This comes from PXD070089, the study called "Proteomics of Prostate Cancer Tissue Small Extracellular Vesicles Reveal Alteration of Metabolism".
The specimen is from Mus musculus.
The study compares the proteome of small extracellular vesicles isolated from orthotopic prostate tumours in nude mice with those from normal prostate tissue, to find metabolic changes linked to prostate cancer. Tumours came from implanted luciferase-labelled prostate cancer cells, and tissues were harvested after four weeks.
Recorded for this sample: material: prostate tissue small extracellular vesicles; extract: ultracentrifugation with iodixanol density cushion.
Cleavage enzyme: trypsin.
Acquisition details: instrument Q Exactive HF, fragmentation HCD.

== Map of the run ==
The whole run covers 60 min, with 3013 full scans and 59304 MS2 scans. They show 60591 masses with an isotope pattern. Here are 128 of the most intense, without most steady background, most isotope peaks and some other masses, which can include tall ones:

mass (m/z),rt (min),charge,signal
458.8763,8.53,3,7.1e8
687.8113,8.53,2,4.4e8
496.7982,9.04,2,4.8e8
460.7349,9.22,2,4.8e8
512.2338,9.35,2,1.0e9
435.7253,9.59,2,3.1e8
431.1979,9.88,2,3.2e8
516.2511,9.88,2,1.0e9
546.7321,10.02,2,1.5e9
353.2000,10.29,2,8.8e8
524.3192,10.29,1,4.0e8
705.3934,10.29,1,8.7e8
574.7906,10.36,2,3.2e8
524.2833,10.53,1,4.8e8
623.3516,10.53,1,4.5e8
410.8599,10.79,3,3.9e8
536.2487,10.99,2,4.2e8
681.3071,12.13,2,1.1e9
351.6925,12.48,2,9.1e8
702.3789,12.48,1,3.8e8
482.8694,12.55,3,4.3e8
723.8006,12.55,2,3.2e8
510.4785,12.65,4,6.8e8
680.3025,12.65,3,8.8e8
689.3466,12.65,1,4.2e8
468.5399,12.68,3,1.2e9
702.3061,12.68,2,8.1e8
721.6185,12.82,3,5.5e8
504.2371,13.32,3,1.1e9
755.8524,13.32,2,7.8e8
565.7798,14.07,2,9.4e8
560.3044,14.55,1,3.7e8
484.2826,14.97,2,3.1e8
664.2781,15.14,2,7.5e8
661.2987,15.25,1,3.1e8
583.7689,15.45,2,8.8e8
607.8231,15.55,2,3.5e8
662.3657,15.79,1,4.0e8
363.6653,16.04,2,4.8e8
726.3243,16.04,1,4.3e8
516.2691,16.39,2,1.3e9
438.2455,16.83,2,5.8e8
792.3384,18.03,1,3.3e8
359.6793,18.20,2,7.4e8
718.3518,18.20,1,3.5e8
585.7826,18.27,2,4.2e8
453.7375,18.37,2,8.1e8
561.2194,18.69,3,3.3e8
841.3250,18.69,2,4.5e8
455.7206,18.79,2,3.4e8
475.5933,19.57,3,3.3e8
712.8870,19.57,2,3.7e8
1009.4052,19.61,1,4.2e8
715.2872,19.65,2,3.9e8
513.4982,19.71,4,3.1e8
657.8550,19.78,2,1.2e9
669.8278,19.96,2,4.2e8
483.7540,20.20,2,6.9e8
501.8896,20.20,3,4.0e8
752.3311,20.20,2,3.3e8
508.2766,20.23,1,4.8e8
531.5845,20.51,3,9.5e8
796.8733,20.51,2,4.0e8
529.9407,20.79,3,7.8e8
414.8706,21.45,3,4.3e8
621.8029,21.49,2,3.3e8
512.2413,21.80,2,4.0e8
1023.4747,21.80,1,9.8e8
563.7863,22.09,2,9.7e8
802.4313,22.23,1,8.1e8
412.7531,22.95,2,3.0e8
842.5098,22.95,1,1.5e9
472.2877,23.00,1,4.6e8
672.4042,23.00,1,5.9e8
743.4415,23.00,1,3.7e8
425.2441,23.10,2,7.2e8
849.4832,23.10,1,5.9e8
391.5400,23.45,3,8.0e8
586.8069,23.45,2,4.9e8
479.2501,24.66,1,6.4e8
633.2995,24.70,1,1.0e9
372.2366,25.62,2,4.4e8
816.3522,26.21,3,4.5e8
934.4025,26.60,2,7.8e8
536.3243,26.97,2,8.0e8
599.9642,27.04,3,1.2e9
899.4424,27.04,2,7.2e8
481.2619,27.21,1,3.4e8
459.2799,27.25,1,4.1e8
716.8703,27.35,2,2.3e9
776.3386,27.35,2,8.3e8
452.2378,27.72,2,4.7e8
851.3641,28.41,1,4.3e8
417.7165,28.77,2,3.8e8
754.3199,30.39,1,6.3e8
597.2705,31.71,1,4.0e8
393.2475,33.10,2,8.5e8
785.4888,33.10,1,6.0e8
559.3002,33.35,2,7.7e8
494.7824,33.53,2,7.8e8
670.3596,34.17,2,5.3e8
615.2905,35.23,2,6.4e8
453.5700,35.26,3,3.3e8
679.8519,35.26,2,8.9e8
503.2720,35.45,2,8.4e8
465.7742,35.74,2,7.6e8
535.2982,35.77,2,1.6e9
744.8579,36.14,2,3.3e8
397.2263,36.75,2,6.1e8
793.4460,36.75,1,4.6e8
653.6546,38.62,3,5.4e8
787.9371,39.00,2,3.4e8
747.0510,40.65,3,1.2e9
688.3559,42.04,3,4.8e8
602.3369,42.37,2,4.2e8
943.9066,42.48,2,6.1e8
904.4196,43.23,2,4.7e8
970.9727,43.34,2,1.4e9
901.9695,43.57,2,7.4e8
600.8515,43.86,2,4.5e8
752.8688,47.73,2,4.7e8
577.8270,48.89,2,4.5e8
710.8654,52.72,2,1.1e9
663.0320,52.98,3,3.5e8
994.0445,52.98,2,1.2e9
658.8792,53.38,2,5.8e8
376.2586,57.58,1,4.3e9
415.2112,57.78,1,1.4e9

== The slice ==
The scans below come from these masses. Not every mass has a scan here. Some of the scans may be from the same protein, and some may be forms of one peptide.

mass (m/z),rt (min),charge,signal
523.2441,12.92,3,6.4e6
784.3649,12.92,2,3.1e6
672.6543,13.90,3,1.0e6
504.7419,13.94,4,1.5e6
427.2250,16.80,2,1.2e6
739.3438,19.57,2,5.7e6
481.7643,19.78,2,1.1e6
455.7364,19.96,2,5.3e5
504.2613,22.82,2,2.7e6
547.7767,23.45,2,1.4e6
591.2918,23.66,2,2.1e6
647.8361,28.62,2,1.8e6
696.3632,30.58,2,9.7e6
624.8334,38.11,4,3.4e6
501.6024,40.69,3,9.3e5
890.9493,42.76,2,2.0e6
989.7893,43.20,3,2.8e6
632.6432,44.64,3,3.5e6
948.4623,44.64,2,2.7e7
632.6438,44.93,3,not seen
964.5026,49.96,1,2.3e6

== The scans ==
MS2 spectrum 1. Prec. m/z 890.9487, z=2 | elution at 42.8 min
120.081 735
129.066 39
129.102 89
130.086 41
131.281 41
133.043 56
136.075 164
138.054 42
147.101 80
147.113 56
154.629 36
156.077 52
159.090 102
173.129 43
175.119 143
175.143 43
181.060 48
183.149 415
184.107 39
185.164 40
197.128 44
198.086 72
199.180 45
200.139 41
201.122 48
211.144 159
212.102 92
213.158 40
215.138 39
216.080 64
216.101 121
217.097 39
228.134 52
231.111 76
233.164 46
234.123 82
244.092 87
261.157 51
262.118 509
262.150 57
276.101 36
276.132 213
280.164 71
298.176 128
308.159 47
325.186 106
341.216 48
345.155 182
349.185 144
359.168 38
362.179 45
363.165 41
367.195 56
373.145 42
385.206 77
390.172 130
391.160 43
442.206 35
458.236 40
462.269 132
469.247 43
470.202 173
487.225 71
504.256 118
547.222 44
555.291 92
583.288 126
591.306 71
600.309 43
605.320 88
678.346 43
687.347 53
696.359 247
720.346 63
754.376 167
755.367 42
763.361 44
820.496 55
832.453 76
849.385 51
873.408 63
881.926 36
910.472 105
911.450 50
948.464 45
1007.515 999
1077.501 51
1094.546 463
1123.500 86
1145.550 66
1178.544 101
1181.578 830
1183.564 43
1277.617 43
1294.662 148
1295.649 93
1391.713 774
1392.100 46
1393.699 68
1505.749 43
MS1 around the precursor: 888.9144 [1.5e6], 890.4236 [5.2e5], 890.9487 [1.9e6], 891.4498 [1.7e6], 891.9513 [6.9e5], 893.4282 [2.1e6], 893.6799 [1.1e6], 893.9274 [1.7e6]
Putative IDs:
#1 GAFNPISSPGVYELSSR [firm]
Source protein: Mucin-2 (Fcgbpl1, E9PVG8)
Matched peaks:
| m/z | ion |
|---|---|
| 120.081 | immonium F |
| 129.066 | b2 |
| 136.075 | immonium Y |
| 173.129 | internal IS-CO |
| 175.119 | y1 |
| 183.149 | internal PI-CO |
| 184.107 | internal NP-CO |
| 201.122 | internal IS |
| 211.144 | internal PI |
| 212.102 | internal NP |
| 234.123 | internal FN-CO |
| 262.118 | internal FN |
| 262.150 | y2 |
| 276.132 | b3 |
| 280.164 | internal PIS-H2O |
| 298.176 | internal PIS |
| 325.186 | internal NPI |
| 349.185 | y3 |
| 359.168 | internal FNP |
| 362.179 | a4 |
| 373.145 | b4-NH3 |
| 385.206 | internal PISS |
| 390.172 | b4 |
| 462.269 | y4 |
| 470.202 | b5-NH3 |
| 487.225 | b5 |
| 504.256 | y9++ |
| 583.288 | b6-NH3 |
| 591.306 | y5 |
| 600.309 | b6 |
| 687.347 | b7 |
| 696.359 | y13++ |
| 754.376 | y6 |
| 881.926 | parent-H2O++ |
| 910.472 | y8 |
| 1007.515 | y9 |
| 1077.501 | y10-NH3 |
| 1094.546 | y10 |
| 1181.578 | y11 |
| 1277.617 | y12-NH3 |
| 1294.662 | y12 |
| 1391.713 | y13 |
| 1505.749 | y14 |

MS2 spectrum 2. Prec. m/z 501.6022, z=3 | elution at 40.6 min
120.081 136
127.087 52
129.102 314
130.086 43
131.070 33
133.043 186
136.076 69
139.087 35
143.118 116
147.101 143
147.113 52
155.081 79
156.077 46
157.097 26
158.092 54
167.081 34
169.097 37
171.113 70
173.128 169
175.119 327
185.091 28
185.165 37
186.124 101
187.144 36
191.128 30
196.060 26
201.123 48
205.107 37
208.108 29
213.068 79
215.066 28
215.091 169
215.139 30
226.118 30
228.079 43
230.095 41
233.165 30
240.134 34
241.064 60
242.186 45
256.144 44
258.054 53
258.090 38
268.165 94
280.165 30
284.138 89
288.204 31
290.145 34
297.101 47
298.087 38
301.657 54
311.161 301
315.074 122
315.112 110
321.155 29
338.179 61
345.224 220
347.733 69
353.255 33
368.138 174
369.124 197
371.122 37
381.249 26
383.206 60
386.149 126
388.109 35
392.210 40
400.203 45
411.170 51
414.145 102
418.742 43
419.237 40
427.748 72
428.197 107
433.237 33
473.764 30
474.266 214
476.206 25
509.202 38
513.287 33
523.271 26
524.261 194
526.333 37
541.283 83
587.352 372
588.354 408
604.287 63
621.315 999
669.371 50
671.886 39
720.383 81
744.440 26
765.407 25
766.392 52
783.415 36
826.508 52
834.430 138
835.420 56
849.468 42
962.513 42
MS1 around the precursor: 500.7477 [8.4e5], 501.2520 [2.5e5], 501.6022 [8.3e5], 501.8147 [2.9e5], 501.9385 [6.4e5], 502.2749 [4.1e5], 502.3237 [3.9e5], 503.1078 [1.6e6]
Putative IDs:
#1 C[Carbamidomethyl]PGLLKNVPWYR [firm]
Source protein: Mucin-2 (Fcgbpl1, E9PVG8)
Matched peaks:
| m/z | ion |
|---|---|
| 133.043 | a1 |
| 136.076 | immonium Y |
| 158.092 | y1-NH3 |
| 175.119 | y1 |
| 230.095 | a2 |
| 258.090 | b2 |
| 268.165 | internal PGL |
| 297.101 | b3-H2O |
| 311.161 | y4++ |
| 315.112 | b3 |
| 321.155 | y2-NH3 |
| 338.179 | y2 |
| 381.249 | internal PGLL |
| 383.206 | b7-H2O++ |
| 392.210 | b7++ |
| 400.203 | a4 |
| 428.197 | b4 |
| 433.237 | b8-NH3++ |
| 513.287 | a5 |
| 523.271 | b5-H2O |
| 524.261 | y3 |
| 541.283 | b5 |
| 604.287 | y4-NH3 |
| 621.315 | y4 |
| 669.371 | b6 |
| 671.886 | y11++ |
| 720.383 | y5 |
| 765.407 | b7-H2O |
| 766.392 | b7-NH3 |
| 783.415 | b7 |
| 834.430 | y6 |
| 962.513 | y7 |

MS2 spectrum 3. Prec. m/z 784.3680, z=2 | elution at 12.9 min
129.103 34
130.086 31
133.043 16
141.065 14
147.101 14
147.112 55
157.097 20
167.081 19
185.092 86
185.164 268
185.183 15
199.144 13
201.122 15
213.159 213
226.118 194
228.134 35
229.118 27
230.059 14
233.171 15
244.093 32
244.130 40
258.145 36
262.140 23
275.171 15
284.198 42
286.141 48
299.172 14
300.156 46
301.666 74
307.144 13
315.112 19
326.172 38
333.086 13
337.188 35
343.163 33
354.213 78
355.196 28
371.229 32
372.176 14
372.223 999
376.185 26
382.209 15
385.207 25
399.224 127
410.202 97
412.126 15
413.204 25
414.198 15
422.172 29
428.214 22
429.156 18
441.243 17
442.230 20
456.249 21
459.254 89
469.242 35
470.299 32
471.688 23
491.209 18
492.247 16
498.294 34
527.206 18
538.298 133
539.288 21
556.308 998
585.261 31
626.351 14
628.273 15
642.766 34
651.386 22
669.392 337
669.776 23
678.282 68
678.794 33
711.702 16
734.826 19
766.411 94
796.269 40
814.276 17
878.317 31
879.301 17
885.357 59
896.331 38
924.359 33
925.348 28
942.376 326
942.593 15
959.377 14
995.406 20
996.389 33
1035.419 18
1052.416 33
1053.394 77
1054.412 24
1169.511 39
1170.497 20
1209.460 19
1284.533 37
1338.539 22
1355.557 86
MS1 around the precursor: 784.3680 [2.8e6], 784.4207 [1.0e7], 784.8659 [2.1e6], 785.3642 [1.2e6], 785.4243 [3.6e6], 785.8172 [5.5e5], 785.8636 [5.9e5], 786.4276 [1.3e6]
Putative IDs:
#1 VLADVQPC[Carbamidomethyl]H[Carbamidomethyl]DNDK [speculative]
Source protein: Mucin-2 (Fcgbpl1, E9PVG8), if the peptide is right
Matched peaks:
| m/z | ion |
|---|---|
| 129.103 | y1-H2O |
| 130.086 | y1-NH3 |
| 133.043 | immonium C(cam) |
| 147.112 | y1 |
| 185.164 | a2 |
| 213.159 | b2 |
| 244.130 | y2-H2O |
| 262.140 | y2 |
| 284.198 | b3 |
| 286.141 | internal ADV |
| 300.156 | internal LAD |
| 343.163 | internal DVQ |
| 371.229 | a4 |
| 376.185 | y3 |
| 399.224 | b4 |
| 414.198 | internal ADVQ |
| 470.299 | a5 |
| 471.688 | y7++ |
| 491.209 | y4 |
| 498.294 | b5 |
| 527.206 | y8-NH3++ |
| 585.261 | y9++ |
| 626.351 | b6 |
| 642.766 | y10++ |
| 669.776 | y11-NH3++ |
| 678.282 | y11++ |
| 734.826 | y12++ |
| 796.269 | internal PC[Carbamidomethyl]H[Carbamidomethyl]DND |
| 924.359 | y7-H2O |
| 925.348 | y7-NH3 |
| 942.376 | y7 |
| 1052.416 | y8-H2O |
| 1053.394 | y8-NH3 |
| 1169.511 | y9 |
| 1284.533 | y10 |
| 1338.539 | y11-NH3 |
| 1355.557 | y11 |

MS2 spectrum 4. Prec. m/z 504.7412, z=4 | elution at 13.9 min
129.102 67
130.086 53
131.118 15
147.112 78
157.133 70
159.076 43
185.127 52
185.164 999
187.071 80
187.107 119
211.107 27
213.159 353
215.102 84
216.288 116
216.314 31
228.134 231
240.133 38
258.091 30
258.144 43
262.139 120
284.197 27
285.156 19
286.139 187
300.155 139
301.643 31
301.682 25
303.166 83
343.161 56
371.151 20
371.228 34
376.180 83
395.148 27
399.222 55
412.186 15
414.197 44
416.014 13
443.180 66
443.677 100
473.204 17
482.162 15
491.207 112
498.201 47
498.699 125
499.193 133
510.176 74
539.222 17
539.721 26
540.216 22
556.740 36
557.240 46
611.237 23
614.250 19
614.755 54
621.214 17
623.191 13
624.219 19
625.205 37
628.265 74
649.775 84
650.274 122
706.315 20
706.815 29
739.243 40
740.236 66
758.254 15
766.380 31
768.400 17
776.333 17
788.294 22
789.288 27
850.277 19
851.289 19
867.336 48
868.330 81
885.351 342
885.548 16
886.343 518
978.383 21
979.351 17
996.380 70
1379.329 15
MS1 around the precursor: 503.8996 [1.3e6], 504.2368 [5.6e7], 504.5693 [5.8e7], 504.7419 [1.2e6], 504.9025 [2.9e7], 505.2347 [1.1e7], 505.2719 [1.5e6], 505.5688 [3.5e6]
Putative IDs:
#1 WYRVLADVQPC[Carbamidomethyl]HDNDK [firm]
Source protein: Mucin-2 (Fcgbpl1, E9PVG8)
Matched peaks:
| m/z | ion |
|---|---|
| 129.102 | y1-H2O |
| 130.086 | y1-NH3 |
| 147.112 | y1 |
| 262.139 | y2 |
| 284.197 | internal VLA |
| 286.139 | internal ADV |
| 300.155 | internal LAD |
| 303.166 | b4++ |
| 343.161 | internal DVQ |
| 376.180 | y3 |
| 395.148 | internal PC[Carbamidomethyl]H |
| 399.222 | internal VLAD |
| 414.197 | internal ADVQ |
| 443.180 | y7++ |
| 473.204 | y4-H2O |
| 482.162 | internal HDND |
| 491.207 | y4 |
| 498.201 | y8-H2O++ |
| 498.699 | y8-NH3++ |
| 510.176 | internal PC[Carbamidomethyl]HD |
| 556.740 | y9++ |
| 557.240 | y9++ isotope |
| 611.237 | y5-NH3 |
| 614.250 | y10++ |
| 624.219 | internal PC[Carbamidomethyl]HDN |
| 628.265 | y5 |
| 649.775 | y11++ |
| 650.274 | y11++ isotope |
| 706.315 | y12++ |
| 706.815 | y12++ isotope |
| 739.243 | internal PC[Carbamidomethyl]HDND |
| 788.294 | y6 |
| 867.336 | y7-H2O |
| 868.330 | y7-NH3 |
| 885.351 | y7 |
| 996.380 | y8-NH3 |

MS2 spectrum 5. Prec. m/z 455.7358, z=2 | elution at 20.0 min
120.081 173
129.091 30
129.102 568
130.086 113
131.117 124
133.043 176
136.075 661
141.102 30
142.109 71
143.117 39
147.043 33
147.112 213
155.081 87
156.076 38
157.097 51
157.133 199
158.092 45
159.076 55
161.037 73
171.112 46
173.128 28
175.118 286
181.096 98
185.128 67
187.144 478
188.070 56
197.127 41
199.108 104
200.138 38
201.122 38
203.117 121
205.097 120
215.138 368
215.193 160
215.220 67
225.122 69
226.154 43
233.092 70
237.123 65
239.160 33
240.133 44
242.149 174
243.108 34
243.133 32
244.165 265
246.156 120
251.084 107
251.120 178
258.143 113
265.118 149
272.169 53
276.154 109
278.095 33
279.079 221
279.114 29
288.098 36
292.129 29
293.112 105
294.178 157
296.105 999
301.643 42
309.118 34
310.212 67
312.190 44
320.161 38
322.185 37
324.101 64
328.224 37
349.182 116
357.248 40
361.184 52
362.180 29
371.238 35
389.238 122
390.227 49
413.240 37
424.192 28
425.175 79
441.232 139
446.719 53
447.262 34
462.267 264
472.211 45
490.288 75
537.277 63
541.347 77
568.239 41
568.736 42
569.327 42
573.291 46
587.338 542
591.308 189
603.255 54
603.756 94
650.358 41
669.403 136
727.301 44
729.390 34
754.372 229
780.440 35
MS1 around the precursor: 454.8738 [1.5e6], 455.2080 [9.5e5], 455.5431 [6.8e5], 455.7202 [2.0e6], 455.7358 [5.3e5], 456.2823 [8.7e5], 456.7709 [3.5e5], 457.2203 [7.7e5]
Compared with scan 1, this peptide measures about 870.43 Da lighter. Recurring here: scan 1's y1, y3, y4, y5 and y6.
Putative IDs:
#1 GVYELSSR [fair]
Source protein: Mucin-2 (Fcgbpl1, E9PVG8), if the peptide is right
Matched peaks:
| m/z | ion |
|---|---|
| 129.102 | a2 |
| 136.075 | immonium Y |
| 157.097 | b2 |
| 158.092 | y1-NH3 |
| 175.118 | y1 |
| 320.161 | b3 |
| 349.182 | y3 |
| 462.267 | y4 |
| 591.308 | y5 |
| 754.372 | y6 |

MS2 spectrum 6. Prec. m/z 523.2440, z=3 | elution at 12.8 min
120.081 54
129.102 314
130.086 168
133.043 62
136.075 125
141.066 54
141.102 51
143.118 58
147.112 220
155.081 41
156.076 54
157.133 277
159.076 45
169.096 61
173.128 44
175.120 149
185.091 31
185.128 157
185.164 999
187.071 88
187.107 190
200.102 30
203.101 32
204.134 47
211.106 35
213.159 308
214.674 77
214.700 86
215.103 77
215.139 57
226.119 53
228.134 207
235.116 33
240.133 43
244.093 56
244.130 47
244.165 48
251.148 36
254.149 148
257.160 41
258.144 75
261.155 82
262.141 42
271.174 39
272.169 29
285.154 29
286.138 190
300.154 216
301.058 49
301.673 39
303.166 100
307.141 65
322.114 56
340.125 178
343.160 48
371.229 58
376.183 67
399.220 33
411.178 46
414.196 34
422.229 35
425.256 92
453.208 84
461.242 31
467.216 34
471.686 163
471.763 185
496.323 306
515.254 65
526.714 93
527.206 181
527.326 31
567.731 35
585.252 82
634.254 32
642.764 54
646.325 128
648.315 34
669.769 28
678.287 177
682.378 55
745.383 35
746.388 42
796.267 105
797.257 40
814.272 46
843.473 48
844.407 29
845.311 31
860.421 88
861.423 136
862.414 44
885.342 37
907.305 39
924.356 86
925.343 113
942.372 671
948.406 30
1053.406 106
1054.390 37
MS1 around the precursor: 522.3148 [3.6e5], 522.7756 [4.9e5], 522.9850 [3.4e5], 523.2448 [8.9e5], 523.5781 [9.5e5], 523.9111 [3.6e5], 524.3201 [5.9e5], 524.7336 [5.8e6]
Putative IDs:
#1 VLADVQPC[Carbamidomethyl]H[Carbamidomethyl]DNDK [tentative]
#2 VLADVQPC[Carbamidomethyl]HD[Carbamidomethyl]NDK [speculative]
The peaks do not settle the modification site.
Source protein: Mucin-2 (Fcgbpl1, E9PVG8), if the peptide is right
Matched peaks, taking the likeliest candidate:
| m/z | ion |
|---|---|
| 129.102 | y1-H2O |
| 130.086 | y1-NH3 |
| 133.043 | immonium C(cam) |
| 147.112 | y1 |
| 185.164 | a2 |
| 213.159 | b2 |
| 244.130 | y2-H2O |
| 262.141 | y2 |
| 286.138 | internal ADV |
| 300.154 | internal LAD |
| 343.160 | internal DVQ |
| 371.229 | a4 |
| 376.183 | y3 |
| 399.220 | b4 |
| 414.196 | internal ADVQ |
| 471.686 | y7++ |
| 526.714 | y8-H2O++ |
| 527.206 | y8-NH3++ |
| 585.252 | y9++ |
| 634.254 | y10-NH3++ |
| 642.764 | y10++ |
| 669.769 | y11-NH3++ |
| 678.287 | y11++ |
| 796.267 | internal PC[Carbamidomethyl]H[Carbamidomethyl]DND |
| 845.311 | y6 |
| 924.356 | y7-H2O |
| 925.343 | y7-NH3 |
| 942.372 | y7 |
| 1053.406 | y8-NH3 |

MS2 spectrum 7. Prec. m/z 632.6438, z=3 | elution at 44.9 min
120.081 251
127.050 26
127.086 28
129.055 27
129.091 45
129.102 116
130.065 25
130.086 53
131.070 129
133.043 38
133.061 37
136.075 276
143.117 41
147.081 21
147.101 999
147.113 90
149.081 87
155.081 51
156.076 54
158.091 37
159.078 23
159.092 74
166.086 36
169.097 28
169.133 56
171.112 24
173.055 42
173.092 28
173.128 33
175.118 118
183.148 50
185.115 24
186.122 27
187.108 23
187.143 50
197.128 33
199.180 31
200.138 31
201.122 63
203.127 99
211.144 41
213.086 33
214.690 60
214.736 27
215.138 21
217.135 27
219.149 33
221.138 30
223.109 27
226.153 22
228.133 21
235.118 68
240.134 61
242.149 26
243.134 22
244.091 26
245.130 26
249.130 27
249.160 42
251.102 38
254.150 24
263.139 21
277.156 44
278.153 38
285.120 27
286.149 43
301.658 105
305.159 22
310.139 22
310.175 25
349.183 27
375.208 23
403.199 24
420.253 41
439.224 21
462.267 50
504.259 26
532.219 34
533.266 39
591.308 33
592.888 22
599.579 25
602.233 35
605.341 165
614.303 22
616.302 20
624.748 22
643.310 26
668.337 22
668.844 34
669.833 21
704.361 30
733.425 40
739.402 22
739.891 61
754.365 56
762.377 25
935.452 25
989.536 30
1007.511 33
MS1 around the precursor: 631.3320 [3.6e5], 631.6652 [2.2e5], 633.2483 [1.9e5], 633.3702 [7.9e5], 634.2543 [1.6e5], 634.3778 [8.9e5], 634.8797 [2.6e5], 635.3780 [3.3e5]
Relative to scan 1, the neutral mass is about 115.03 Da heavier. Recurring here: scan 1's y1, y3, y4, y5, y6, y9 and y9++. Moved by the same mass: scan 1's b2 to 244.091 (b3 here).
Putative IDs:
#1 DGAFNPISSPGVYELSSR [good]
Source protein: Mucin-2 (Fcgbpl1, E9PVG8)
Matched peaks:
| m/z | ion |
|---|---|
| 120.081 | immonium F |
| 136.075 | immonium Y |
| 158.091 | y1-NH3 |
| 173.055 | b2 |
| 175.118 | y1 |
| 244.091 | b3 |
| 349.183 | y3 |
| 462.267 | y4 |
| 504.259 | y9++ |
| 591.308 | y5 |
| 754.365 | y6 |
| 1007.511 | y9 |

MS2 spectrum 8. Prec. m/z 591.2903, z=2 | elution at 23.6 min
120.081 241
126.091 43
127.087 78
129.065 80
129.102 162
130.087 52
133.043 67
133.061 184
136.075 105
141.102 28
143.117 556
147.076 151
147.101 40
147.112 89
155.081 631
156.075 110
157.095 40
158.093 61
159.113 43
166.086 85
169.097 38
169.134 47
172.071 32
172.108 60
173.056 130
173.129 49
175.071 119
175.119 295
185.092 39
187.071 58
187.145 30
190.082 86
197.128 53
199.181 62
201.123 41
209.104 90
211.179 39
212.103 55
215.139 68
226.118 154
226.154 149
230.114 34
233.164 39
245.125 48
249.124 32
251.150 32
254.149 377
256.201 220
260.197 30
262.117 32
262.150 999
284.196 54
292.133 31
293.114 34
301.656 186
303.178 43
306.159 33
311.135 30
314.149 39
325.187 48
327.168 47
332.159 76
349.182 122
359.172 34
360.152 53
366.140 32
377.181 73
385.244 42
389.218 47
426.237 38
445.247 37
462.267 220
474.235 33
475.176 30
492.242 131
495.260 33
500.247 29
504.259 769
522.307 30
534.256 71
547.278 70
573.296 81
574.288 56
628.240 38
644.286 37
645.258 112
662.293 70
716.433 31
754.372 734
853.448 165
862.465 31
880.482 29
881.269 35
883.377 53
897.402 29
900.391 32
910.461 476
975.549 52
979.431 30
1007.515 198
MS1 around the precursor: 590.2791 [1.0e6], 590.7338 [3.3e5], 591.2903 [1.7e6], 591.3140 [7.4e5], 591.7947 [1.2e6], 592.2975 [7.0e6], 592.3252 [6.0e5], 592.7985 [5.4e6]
Compared with scan 1, this peptide measures about 599.32 Da lighter. The peaks in common include that scan's y1, y2, y3, y4, y6, y8, y9 and y9++.
Putative IDs:
#1 SSPGVYELSSR [good]
Source protein: Mucin-2 (Fcgbpl1, E9PVG8)
Matched peaks:
| m/z | ion |
|---|---|
| 127.087 | internal PG-CO |
| 129.102 | internal GV-CO |
| 136.075 | immonium Y |
| 147.076 | a2 |
| 155.081 | internal PG |
| 157.095 | internal GV |
| 158.093 | y1-NH3 |
| 173.129 | internal LS-CO |
| 175.071 | b2 |
| 175.119 | y1 |
| 185.092 | internal SP |
| 201.123 | internal LS |
| 245.125 | y2-NH3 |
| 254.149 | internal PGV |
| 262.150 | y2 |
| 293.114 | internal YE |
| 311.135 | b4-H2O |
| 332.159 | y3-NH3 |
| 349.182 | y3 |
| 462.267 | y4 |
| 495.260 | y9-H2O++ |
| 504.259 | y9++ |
| 573.296 | y5-H2O |
| 574.288 | y5-NH3 |
| 754.372 | y6 |
| 853.448 | y7 |
| 910.461 | y8 |
| 1007.515 | y9 |

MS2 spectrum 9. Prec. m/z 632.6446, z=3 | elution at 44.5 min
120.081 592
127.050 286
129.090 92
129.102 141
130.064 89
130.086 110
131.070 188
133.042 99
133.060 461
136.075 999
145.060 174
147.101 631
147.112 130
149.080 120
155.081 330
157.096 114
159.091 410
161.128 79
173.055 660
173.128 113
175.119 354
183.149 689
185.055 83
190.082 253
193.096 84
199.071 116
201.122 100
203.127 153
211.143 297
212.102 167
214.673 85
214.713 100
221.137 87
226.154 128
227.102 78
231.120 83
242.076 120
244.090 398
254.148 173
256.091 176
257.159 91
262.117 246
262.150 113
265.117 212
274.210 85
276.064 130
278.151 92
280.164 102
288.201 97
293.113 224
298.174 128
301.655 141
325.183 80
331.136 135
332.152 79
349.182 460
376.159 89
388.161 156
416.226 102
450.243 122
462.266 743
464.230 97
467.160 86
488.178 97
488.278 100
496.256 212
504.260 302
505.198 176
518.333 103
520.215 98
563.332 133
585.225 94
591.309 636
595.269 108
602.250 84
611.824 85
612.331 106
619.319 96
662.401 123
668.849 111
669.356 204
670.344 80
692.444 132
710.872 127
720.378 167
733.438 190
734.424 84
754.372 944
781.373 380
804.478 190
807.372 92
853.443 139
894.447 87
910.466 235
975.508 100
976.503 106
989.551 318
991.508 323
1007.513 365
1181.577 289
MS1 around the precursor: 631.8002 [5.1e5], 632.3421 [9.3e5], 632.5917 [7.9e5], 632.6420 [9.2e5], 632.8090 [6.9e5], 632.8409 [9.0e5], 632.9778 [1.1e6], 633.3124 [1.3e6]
The same precursor as scan 7 and at about the same time. Recurring here: scan 7's b3, y1, y3, y4, y5, y6, y9 and y9++.
Putative IDs:
#1 DGAFNPISSPGVYELSSR [firm]
Source protein: Mucin-2 (Fcgbpl1, E9PVG8)
Matched peaks:
| m/z | ion |
|---|---|
| 120.081 | immonium F |
| 136.075 | immonium Y |
| 145.060 | a2 |
| 173.055 | b2 |
| 175.119 | y1 |
| 244.090 | b3 |
| 254.148 | internal PGV |
| 262.150 | y2 |
| 280.164 | internal PIS-H2O |
| 298.174 | internal PIS |
| 325.183 | internal NPI |
| 332.152 | y3-NH3 |
| 349.182 | y3 |
| 462.266 | y4 |
| 488.178 | b5-NH3 |
| 504.260 | y9++ |
| 505.198 | b5 |
| 585.225 | b6-NH3 |
| 591.309 | y5 |
| 602.250 | b6 |
| 754.372 | y6 |
| 853.443 | y7 |
| 910.466 | y8 |
| 1007.513 | y9 |
| 1181.577 | y11 |

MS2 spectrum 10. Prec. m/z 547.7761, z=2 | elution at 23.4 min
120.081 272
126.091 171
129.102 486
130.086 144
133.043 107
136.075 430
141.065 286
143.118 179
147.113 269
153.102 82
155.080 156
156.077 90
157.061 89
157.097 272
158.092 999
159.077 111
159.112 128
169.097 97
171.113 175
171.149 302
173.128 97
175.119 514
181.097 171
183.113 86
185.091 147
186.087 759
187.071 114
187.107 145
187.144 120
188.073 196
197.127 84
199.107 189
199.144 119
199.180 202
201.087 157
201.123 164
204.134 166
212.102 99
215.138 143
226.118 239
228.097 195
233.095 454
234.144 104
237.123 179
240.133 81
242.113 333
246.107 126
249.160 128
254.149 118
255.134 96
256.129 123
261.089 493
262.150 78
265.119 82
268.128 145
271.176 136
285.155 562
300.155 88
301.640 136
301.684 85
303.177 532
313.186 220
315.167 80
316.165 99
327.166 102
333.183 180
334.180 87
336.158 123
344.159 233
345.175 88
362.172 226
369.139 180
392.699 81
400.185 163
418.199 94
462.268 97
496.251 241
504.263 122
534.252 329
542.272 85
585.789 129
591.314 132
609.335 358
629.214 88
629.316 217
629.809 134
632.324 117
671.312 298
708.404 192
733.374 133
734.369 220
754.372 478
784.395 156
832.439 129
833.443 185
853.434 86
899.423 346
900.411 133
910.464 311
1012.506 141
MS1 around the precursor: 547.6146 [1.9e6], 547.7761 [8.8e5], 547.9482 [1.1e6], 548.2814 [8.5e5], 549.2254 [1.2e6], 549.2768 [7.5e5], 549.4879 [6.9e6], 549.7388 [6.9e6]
Against scan 8, the neutral mass is about 87.03 Da lighter. Shared peaks include that scan's y1, y2, y4, y6, y7, y8 and y9++.
Putative IDs:
#1 SPGVYELSSR [firm]
Source protein: Mucin-2 (Fcgbpl1, E9PVG8)
Matched peaks:
| m/z | ion |
|---|---|
| 136.075 | immonium Y |
| 157.097 | a2 |
| 158.092 | y1-NH3 |
| 175.119 | y1 |
| 185.091 | b2 |
| 242.113 | b3 |
| 254.149 | internal PGV |
| 262.150 | y2 |
| 462.268 | y4 |
| 504.263 | y9++ |
| 591.314 | y5 |
| 754.372 | y6 |
| 853.434 | y7 |
| 910.464 | y8 |

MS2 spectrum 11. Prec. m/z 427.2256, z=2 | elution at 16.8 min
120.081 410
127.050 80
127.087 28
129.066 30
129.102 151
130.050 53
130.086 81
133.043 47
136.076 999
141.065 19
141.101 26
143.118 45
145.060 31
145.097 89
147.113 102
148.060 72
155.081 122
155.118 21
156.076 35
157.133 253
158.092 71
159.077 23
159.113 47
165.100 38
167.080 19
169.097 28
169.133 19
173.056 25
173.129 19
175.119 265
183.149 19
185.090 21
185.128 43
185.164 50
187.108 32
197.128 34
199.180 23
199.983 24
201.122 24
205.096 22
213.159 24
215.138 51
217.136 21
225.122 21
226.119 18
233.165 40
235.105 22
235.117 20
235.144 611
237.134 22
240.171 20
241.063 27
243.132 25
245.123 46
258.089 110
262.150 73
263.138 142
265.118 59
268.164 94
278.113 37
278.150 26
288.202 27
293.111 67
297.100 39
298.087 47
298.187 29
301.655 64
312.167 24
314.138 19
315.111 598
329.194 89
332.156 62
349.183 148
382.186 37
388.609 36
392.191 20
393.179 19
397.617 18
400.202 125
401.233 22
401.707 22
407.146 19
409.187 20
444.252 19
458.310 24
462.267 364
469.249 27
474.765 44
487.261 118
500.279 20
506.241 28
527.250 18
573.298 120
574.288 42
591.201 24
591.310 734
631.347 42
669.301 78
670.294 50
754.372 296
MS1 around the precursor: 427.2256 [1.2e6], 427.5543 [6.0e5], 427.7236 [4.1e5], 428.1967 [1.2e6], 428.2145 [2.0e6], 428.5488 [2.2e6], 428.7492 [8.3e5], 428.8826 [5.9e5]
Compared with scan 10, the neutral mass is about 241.10 Da lighter. The peaks in common include scan 10's y1, y2, y4, y5 and y6.
Putative IDs:
#1 VYELSSR [firm]
Source protein: Mucin-2 (Fcgbpl1, E9PVG8)
Matched peaks:
| m/z | ion |
|---|---|
| 136.076 | immonium Y |
| 158.092 | y1-NH3 |
| 173.129 | internal LS-CO |
| 175.119 | y1 |
| 201.122 | internal LS |
| 215.138 | internal EL-CO |
| 225.122 | internal EL-H2O |
| 235.144 | a2 |
| 243.132 | internal EL |
| 245.123 | y2-NH3 |
| 262.150 | y2 |
| 263.138 | b2 |
| 265.118 | internal YE-CO |
| 293.111 | internal YE |
| 332.156 | y3-NH3 |
| 349.183 | y3 |
| 444.252 | y4-H2O |
| 462.267 | y4 |
| 573.298 | y5-H2O |
| 574.288 | b5-H2O |
| 591.310 | y5 |
| 754.372 | y6 |

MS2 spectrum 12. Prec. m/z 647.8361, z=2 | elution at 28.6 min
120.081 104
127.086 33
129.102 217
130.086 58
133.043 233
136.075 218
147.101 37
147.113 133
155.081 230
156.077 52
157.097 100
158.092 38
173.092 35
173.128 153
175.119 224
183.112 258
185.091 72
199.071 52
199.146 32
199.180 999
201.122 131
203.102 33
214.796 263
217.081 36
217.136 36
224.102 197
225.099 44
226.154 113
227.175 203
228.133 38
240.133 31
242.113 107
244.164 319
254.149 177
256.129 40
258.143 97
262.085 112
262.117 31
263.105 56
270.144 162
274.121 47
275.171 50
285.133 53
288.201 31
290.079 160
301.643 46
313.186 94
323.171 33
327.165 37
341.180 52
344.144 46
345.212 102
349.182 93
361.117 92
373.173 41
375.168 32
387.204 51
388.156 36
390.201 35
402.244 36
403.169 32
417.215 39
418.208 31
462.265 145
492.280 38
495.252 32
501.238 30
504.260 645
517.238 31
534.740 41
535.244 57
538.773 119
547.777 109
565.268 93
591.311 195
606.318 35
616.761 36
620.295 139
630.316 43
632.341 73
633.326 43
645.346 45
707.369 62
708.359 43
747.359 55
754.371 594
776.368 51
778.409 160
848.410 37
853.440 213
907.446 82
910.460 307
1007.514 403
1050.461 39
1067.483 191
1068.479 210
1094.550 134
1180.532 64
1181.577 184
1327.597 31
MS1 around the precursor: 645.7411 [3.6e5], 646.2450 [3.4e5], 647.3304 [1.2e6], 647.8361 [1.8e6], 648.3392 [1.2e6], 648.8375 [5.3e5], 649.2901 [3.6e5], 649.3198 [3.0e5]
Relative to scan 8, this peptide measures about 113.09 Da heavier. Shared peaks include scan 8's y1, y3, y4, y6, y7, y8, y9 and y9++.
Putative IDs:
#1 ISSPGVYELSSR [firm]
Source protein: Mucin-2 (Fcgbpl1, E9PVG8)
Matched peaks:
| m/z | ion |
|---|---|
| 136.075 | immonium Y |
| 158.092 | y1-NH3 |
| 173.128 | a2 |
| 175.119 | y1 |
| 183.112 | b2-H2O |
| 201.122 | b2 |
| 224.102 | internal SPG-H2O |
| 242.113 | internal SPG |
| 254.149 | internal PGV |
| 270.144 | b3-H2O |
| 341.180 | internal SPGV |
| 349.182 | y3 |
| 417.215 | internal PGVY |
| 462.265 | y4 |
| 495.252 | y9-H2O++ |
| 504.260 | y9++ |
| 538.773 | y10-H2O++ |
| 547.777 | y10++ |
| 591.311 | y5 |
| 754.371 | y6 |
| 853.440 | y7 |
| 910.460 | y8 |
| 1007.514 | y9 |
| 1094.550 | y10 |
| 1181.577 | y11 |

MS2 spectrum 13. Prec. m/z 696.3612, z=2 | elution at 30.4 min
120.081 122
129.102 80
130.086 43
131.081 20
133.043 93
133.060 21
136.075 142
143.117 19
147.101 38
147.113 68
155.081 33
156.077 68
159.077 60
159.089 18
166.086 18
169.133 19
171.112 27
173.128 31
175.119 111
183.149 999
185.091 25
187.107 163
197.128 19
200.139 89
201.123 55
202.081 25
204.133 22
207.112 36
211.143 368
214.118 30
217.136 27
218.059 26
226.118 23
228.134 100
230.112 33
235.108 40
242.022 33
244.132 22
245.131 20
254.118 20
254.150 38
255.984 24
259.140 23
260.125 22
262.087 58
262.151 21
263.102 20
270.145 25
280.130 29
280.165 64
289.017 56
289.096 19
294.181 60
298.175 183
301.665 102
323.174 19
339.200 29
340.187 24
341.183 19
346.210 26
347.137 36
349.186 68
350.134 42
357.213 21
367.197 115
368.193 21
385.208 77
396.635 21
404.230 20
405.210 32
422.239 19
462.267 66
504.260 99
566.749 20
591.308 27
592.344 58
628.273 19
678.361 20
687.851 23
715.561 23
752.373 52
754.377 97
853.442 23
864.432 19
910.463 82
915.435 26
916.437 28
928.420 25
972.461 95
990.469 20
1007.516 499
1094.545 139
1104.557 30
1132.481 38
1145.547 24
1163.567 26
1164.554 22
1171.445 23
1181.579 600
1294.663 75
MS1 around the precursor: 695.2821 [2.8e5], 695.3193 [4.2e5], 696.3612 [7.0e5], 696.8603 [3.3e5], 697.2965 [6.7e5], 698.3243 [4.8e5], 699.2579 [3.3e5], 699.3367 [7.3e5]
Relative to scan 12, this peptide measures about 97.05 Da heavier. Recurring here: that scan's y5, y6, y7, y8, y9, y9++, y10 and y11. Shifted by that mass: scan 12's b2 to 298.175 (b3 here).
Putative IDs:
#1 PISSPGVYELSSR [firm]
Source protein: Mucin-2 (Fcgbpl1, E9PVG8)
Matched peaks:
| m/z | ion |
|---|---|
| 136.075 | immonium Y |
| 155.081 | internal PG |
| 173.128 | internal IS-CO |
| 175.119 | y1 |
| 183.149 | a2 |
| 185.091 | internal SP |
| 201.123 | internal IS |
| 211.143 | b2 |
| 254.150 | internal PGV |
| 262.151 | y2 |
| 280.165 | b3-H2O |
| 298.175 | b3 |
| 341.183 | internal SPGV |
| 349.186 | y3 |
| 357.213 | a4 |
| 367.197 | b4-H2O |
| 385.208 | b4 |
| 462.267 | y4 |
| 504.260 | y9++ |
| 591.308 | y5 |
| 687.851 | parent-NH3++ |
| 754.377 | y6 |
| 853.442 | y7 |
| 910.463 | y8 |
| 1007.516 | y9 |
| 1094.545 | y10 |
| 1163.567 | y11-H2O |
| 1164.554 | y11-NH3 |
| 1181.579 | y11 |
| 1294.663 | y12 |

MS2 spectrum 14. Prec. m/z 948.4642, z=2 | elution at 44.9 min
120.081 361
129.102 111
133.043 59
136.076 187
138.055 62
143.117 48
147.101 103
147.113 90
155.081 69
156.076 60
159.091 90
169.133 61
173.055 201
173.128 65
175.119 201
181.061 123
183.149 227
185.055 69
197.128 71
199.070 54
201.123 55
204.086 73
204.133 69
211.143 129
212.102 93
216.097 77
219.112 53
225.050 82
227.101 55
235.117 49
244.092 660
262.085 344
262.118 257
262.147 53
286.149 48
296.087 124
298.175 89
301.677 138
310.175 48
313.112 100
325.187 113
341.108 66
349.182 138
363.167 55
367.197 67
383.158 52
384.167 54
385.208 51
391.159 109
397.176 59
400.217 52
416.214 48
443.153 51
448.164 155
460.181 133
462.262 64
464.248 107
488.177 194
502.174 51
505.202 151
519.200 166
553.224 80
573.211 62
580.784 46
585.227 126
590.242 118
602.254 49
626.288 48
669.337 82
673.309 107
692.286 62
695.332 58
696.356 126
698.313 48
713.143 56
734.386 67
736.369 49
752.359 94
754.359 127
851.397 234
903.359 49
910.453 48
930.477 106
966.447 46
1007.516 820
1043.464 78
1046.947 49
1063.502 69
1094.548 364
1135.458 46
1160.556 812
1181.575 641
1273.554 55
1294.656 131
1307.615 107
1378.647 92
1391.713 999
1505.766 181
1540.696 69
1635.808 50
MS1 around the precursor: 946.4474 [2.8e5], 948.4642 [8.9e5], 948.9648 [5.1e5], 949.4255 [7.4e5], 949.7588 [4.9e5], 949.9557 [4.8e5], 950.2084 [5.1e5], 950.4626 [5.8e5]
Same neutral mass as scan 9, in a different charge state and at about the same time. Shared peaks include that scan's y1, y2, y3, y4, y6, y8, y9 and y11.
Putative IDs:
#1 DGAFNPISSPGVYELSSR [firm]
Source protein: Mucin-2 (Fcgbpl1, E9PVG8)
Matched peaks:
| m/z | ion |
|---|---|
| 120.081 | immonium F |
| 136.076 | immonium Y |
| 155.081 | internal PG |
| 173.055 | b2 |
| 173.128 | internal IS-CO |
| 175.119 | y1 |
| 183.149 | internal PI-CO |
| 201.123 | internal IS |
| 211.143 | internal PI |
| 212.102 | internal NP |
| 216.097 | a3 |
| 219.112 | internal AF |
| 244.092 | b3 |
| 262.118 | internal FN |
| 262.147 | y2 |
| 298.175 | internal PIS |
| 325.187 | internal NPI |
| 349.182 | y3 |
| 363.167 | a4 |
| 385.208 | internal PISS |
| 391.159 | b4 |
| 462.262 | y4 |
| 488.177 | b5-NH3 |
| 505.202 | b5 |
| 585.227 | b6-NH3 |
| 602.254 | b6 |
| 696.356 | y13++ |
| 698.313 | b7-NH3 |
| 736.369 | y6-H2O |
| 754.359 | y6 |
| 910.453 | y8 |
| 1007.516 | y9 |
| 1043.464 | b11 |
| 1094.548 | y10 |
| 1181.575 | y11 |
| 1294.656 | y12 |
| 1391.713 | y13 |
| 1505.766 | y14 |
| 1635.808 | y15-NH3 |

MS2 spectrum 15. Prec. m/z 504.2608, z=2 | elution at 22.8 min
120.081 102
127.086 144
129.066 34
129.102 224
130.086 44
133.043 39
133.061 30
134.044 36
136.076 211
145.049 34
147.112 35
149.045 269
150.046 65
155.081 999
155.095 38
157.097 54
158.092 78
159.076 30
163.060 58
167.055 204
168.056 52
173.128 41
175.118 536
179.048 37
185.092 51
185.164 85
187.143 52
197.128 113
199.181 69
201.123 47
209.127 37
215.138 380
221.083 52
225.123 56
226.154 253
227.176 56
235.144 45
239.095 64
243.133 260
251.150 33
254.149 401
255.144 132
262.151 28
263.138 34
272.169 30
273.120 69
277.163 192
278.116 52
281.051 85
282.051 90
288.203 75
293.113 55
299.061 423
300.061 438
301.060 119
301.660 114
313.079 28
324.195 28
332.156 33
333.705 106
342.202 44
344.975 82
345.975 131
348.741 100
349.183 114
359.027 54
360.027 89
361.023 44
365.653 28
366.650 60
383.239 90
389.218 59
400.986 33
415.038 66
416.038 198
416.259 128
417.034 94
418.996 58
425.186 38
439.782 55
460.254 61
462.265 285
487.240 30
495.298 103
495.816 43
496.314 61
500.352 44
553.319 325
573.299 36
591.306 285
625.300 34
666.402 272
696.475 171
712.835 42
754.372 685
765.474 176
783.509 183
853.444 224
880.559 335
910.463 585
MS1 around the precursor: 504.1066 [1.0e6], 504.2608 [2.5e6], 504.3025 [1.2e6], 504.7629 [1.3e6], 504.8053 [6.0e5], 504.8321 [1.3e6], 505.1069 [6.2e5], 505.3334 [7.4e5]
Relative to scan 10, the neutral mass is about 87.03 Da lighter. Shared peaks include that scan's y1, y2, y4, y5, y6, y7 and y8. Shifted by that mass: scan 10's b3 to 155.081 (b2 here).
Putative IDs:
#1 PGVYELSSR [firm]
Source protein: Mucin-2 (Fcgbpl1, E9PVG8)
Matched peaks:
| m/z | ion |
|---|---|
| 127.086 | a2 |
| 136.076 | immonium Y |
| 155.081 | b2 |
| 158.092 | y1-NH3 |
| 175.118 | y1 |
| 226.154 | a3 |
| 254.149 | b3 |
| 262.151 | y2 |
| 332.156 | y3-NH3 |
| 349.183 | y3 |
| 462.265 | y4 |
| 573.299 | y5-H2O |
| 591.306 | y5 |
| 754.372 | y6 |
| 853.444 | y7 |
| 910.463 | y8 |

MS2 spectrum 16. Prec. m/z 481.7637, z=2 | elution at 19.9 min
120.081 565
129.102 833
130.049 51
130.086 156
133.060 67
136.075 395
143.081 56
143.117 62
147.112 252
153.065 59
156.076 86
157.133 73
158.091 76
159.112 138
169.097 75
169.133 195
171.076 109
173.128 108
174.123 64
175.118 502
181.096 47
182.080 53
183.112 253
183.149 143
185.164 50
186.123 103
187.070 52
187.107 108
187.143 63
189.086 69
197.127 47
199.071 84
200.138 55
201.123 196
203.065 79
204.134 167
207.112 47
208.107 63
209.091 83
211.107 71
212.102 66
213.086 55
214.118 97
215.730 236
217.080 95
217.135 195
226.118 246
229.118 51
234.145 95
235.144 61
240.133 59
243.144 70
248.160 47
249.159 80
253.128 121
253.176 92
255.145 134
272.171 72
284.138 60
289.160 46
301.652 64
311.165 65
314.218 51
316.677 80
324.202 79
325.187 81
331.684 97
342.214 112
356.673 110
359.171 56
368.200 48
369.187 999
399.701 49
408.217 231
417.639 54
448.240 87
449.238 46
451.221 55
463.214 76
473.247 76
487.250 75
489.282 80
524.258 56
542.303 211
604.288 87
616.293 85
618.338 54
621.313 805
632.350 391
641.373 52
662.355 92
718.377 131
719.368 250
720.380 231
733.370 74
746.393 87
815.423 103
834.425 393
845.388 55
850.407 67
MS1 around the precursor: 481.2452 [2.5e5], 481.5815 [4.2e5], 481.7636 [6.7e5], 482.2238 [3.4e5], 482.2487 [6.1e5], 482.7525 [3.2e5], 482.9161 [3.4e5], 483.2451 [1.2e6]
Relative to scan 2, the neutral mass is about 540.27 Da lighter. Shared peaks include that scan's y1, y3, y4, y5 and y6. Moved by the same mass: scan 2's b7 to 243.144 (b2 here).
Putative IDs:
#1 KNVPWYR [firm]
Source protein: Mucin-2 (Fcgbpl1, E9PVG8)
Matched peaks:
| m/z | ion |
|---|---|
| 136.075 | immonium Y |
| 158.091 | y1-NH3 |
| 175.118 | y1 |
| 226.118 | b2-NH3 |
| 243.144 | b2 |
| 314.218 | a3 |
| 324.202 | b3-H2O |
| 325.187 | b3-NH3 |
| 342.214 | b3 |
| 473.247 | parent-NH3++ |
| 524.258 | y3 |
| 604.288 | y4-NH3 |
| 621.313 | y4 |
| 720.380 | y5 |
| 834.425 | y6 |

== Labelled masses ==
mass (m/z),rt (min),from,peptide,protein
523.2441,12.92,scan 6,VLADVQPC[Carbamidomethyl]H[Carbamidomethyl]DNDK (only a guess),"Fcgbpl1, if the peptide is right"
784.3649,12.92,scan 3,VLADVQPC[Carbamidomethyl]H[Carbamidomethyl]DNDK (only a guess),"Fcgbpl1, if the peptide is right"
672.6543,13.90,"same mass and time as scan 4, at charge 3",WYRVLADVQPC[Carbamidomethyl]HDNDK,Fcgbpl1
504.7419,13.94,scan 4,WYRVLADVQPC[Carbamidomethyl]HDNDK,Fcgbpl1
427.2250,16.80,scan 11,VYELSSR,Fcgbpl1
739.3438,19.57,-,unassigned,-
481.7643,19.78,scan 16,KNVPWYR,Fcgbpl1
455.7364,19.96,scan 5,GVYELSSR (uncertain),"Fcgbpl1, if the peptide is right"
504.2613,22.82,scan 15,PGVYELSSR,Fcgbpl1
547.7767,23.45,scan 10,SPGVYELSSR,Fcgbpl1
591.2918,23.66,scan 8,SSPGVYELSSR,Fcgbpl1
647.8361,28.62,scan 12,ISSPGVYELSSR,Fcgbpl1
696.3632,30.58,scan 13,PISSPGVYELSSR,Fcgbpl1
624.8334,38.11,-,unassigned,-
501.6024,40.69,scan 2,C[Carbamidomethyl]PGLLKNVPWYR,Fcgbpl1
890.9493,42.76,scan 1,GAFNPISSPGVYELSSR,Fcgbpl1
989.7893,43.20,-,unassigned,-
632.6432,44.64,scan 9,DGAFNPISSPGVYELSSR,Fcgbpl1
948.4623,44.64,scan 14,DGAFNPISSPGVYELSSR,Fcgbpl1
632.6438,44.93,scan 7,DGAFNPISSPGVYELSSR,Fcgbpl1
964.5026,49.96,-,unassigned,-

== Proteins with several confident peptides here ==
- Scans 1, 2, 4, 7, 8, 9, 10, 11, 12, 13, 14, 15 and 16: 11 peptides of Mucin-2 (Fcgbpl1, E9PVG8). These scans cover residues 2423-2465 of its 2581 residues. Scans 3, 5 and 6 may belong here too.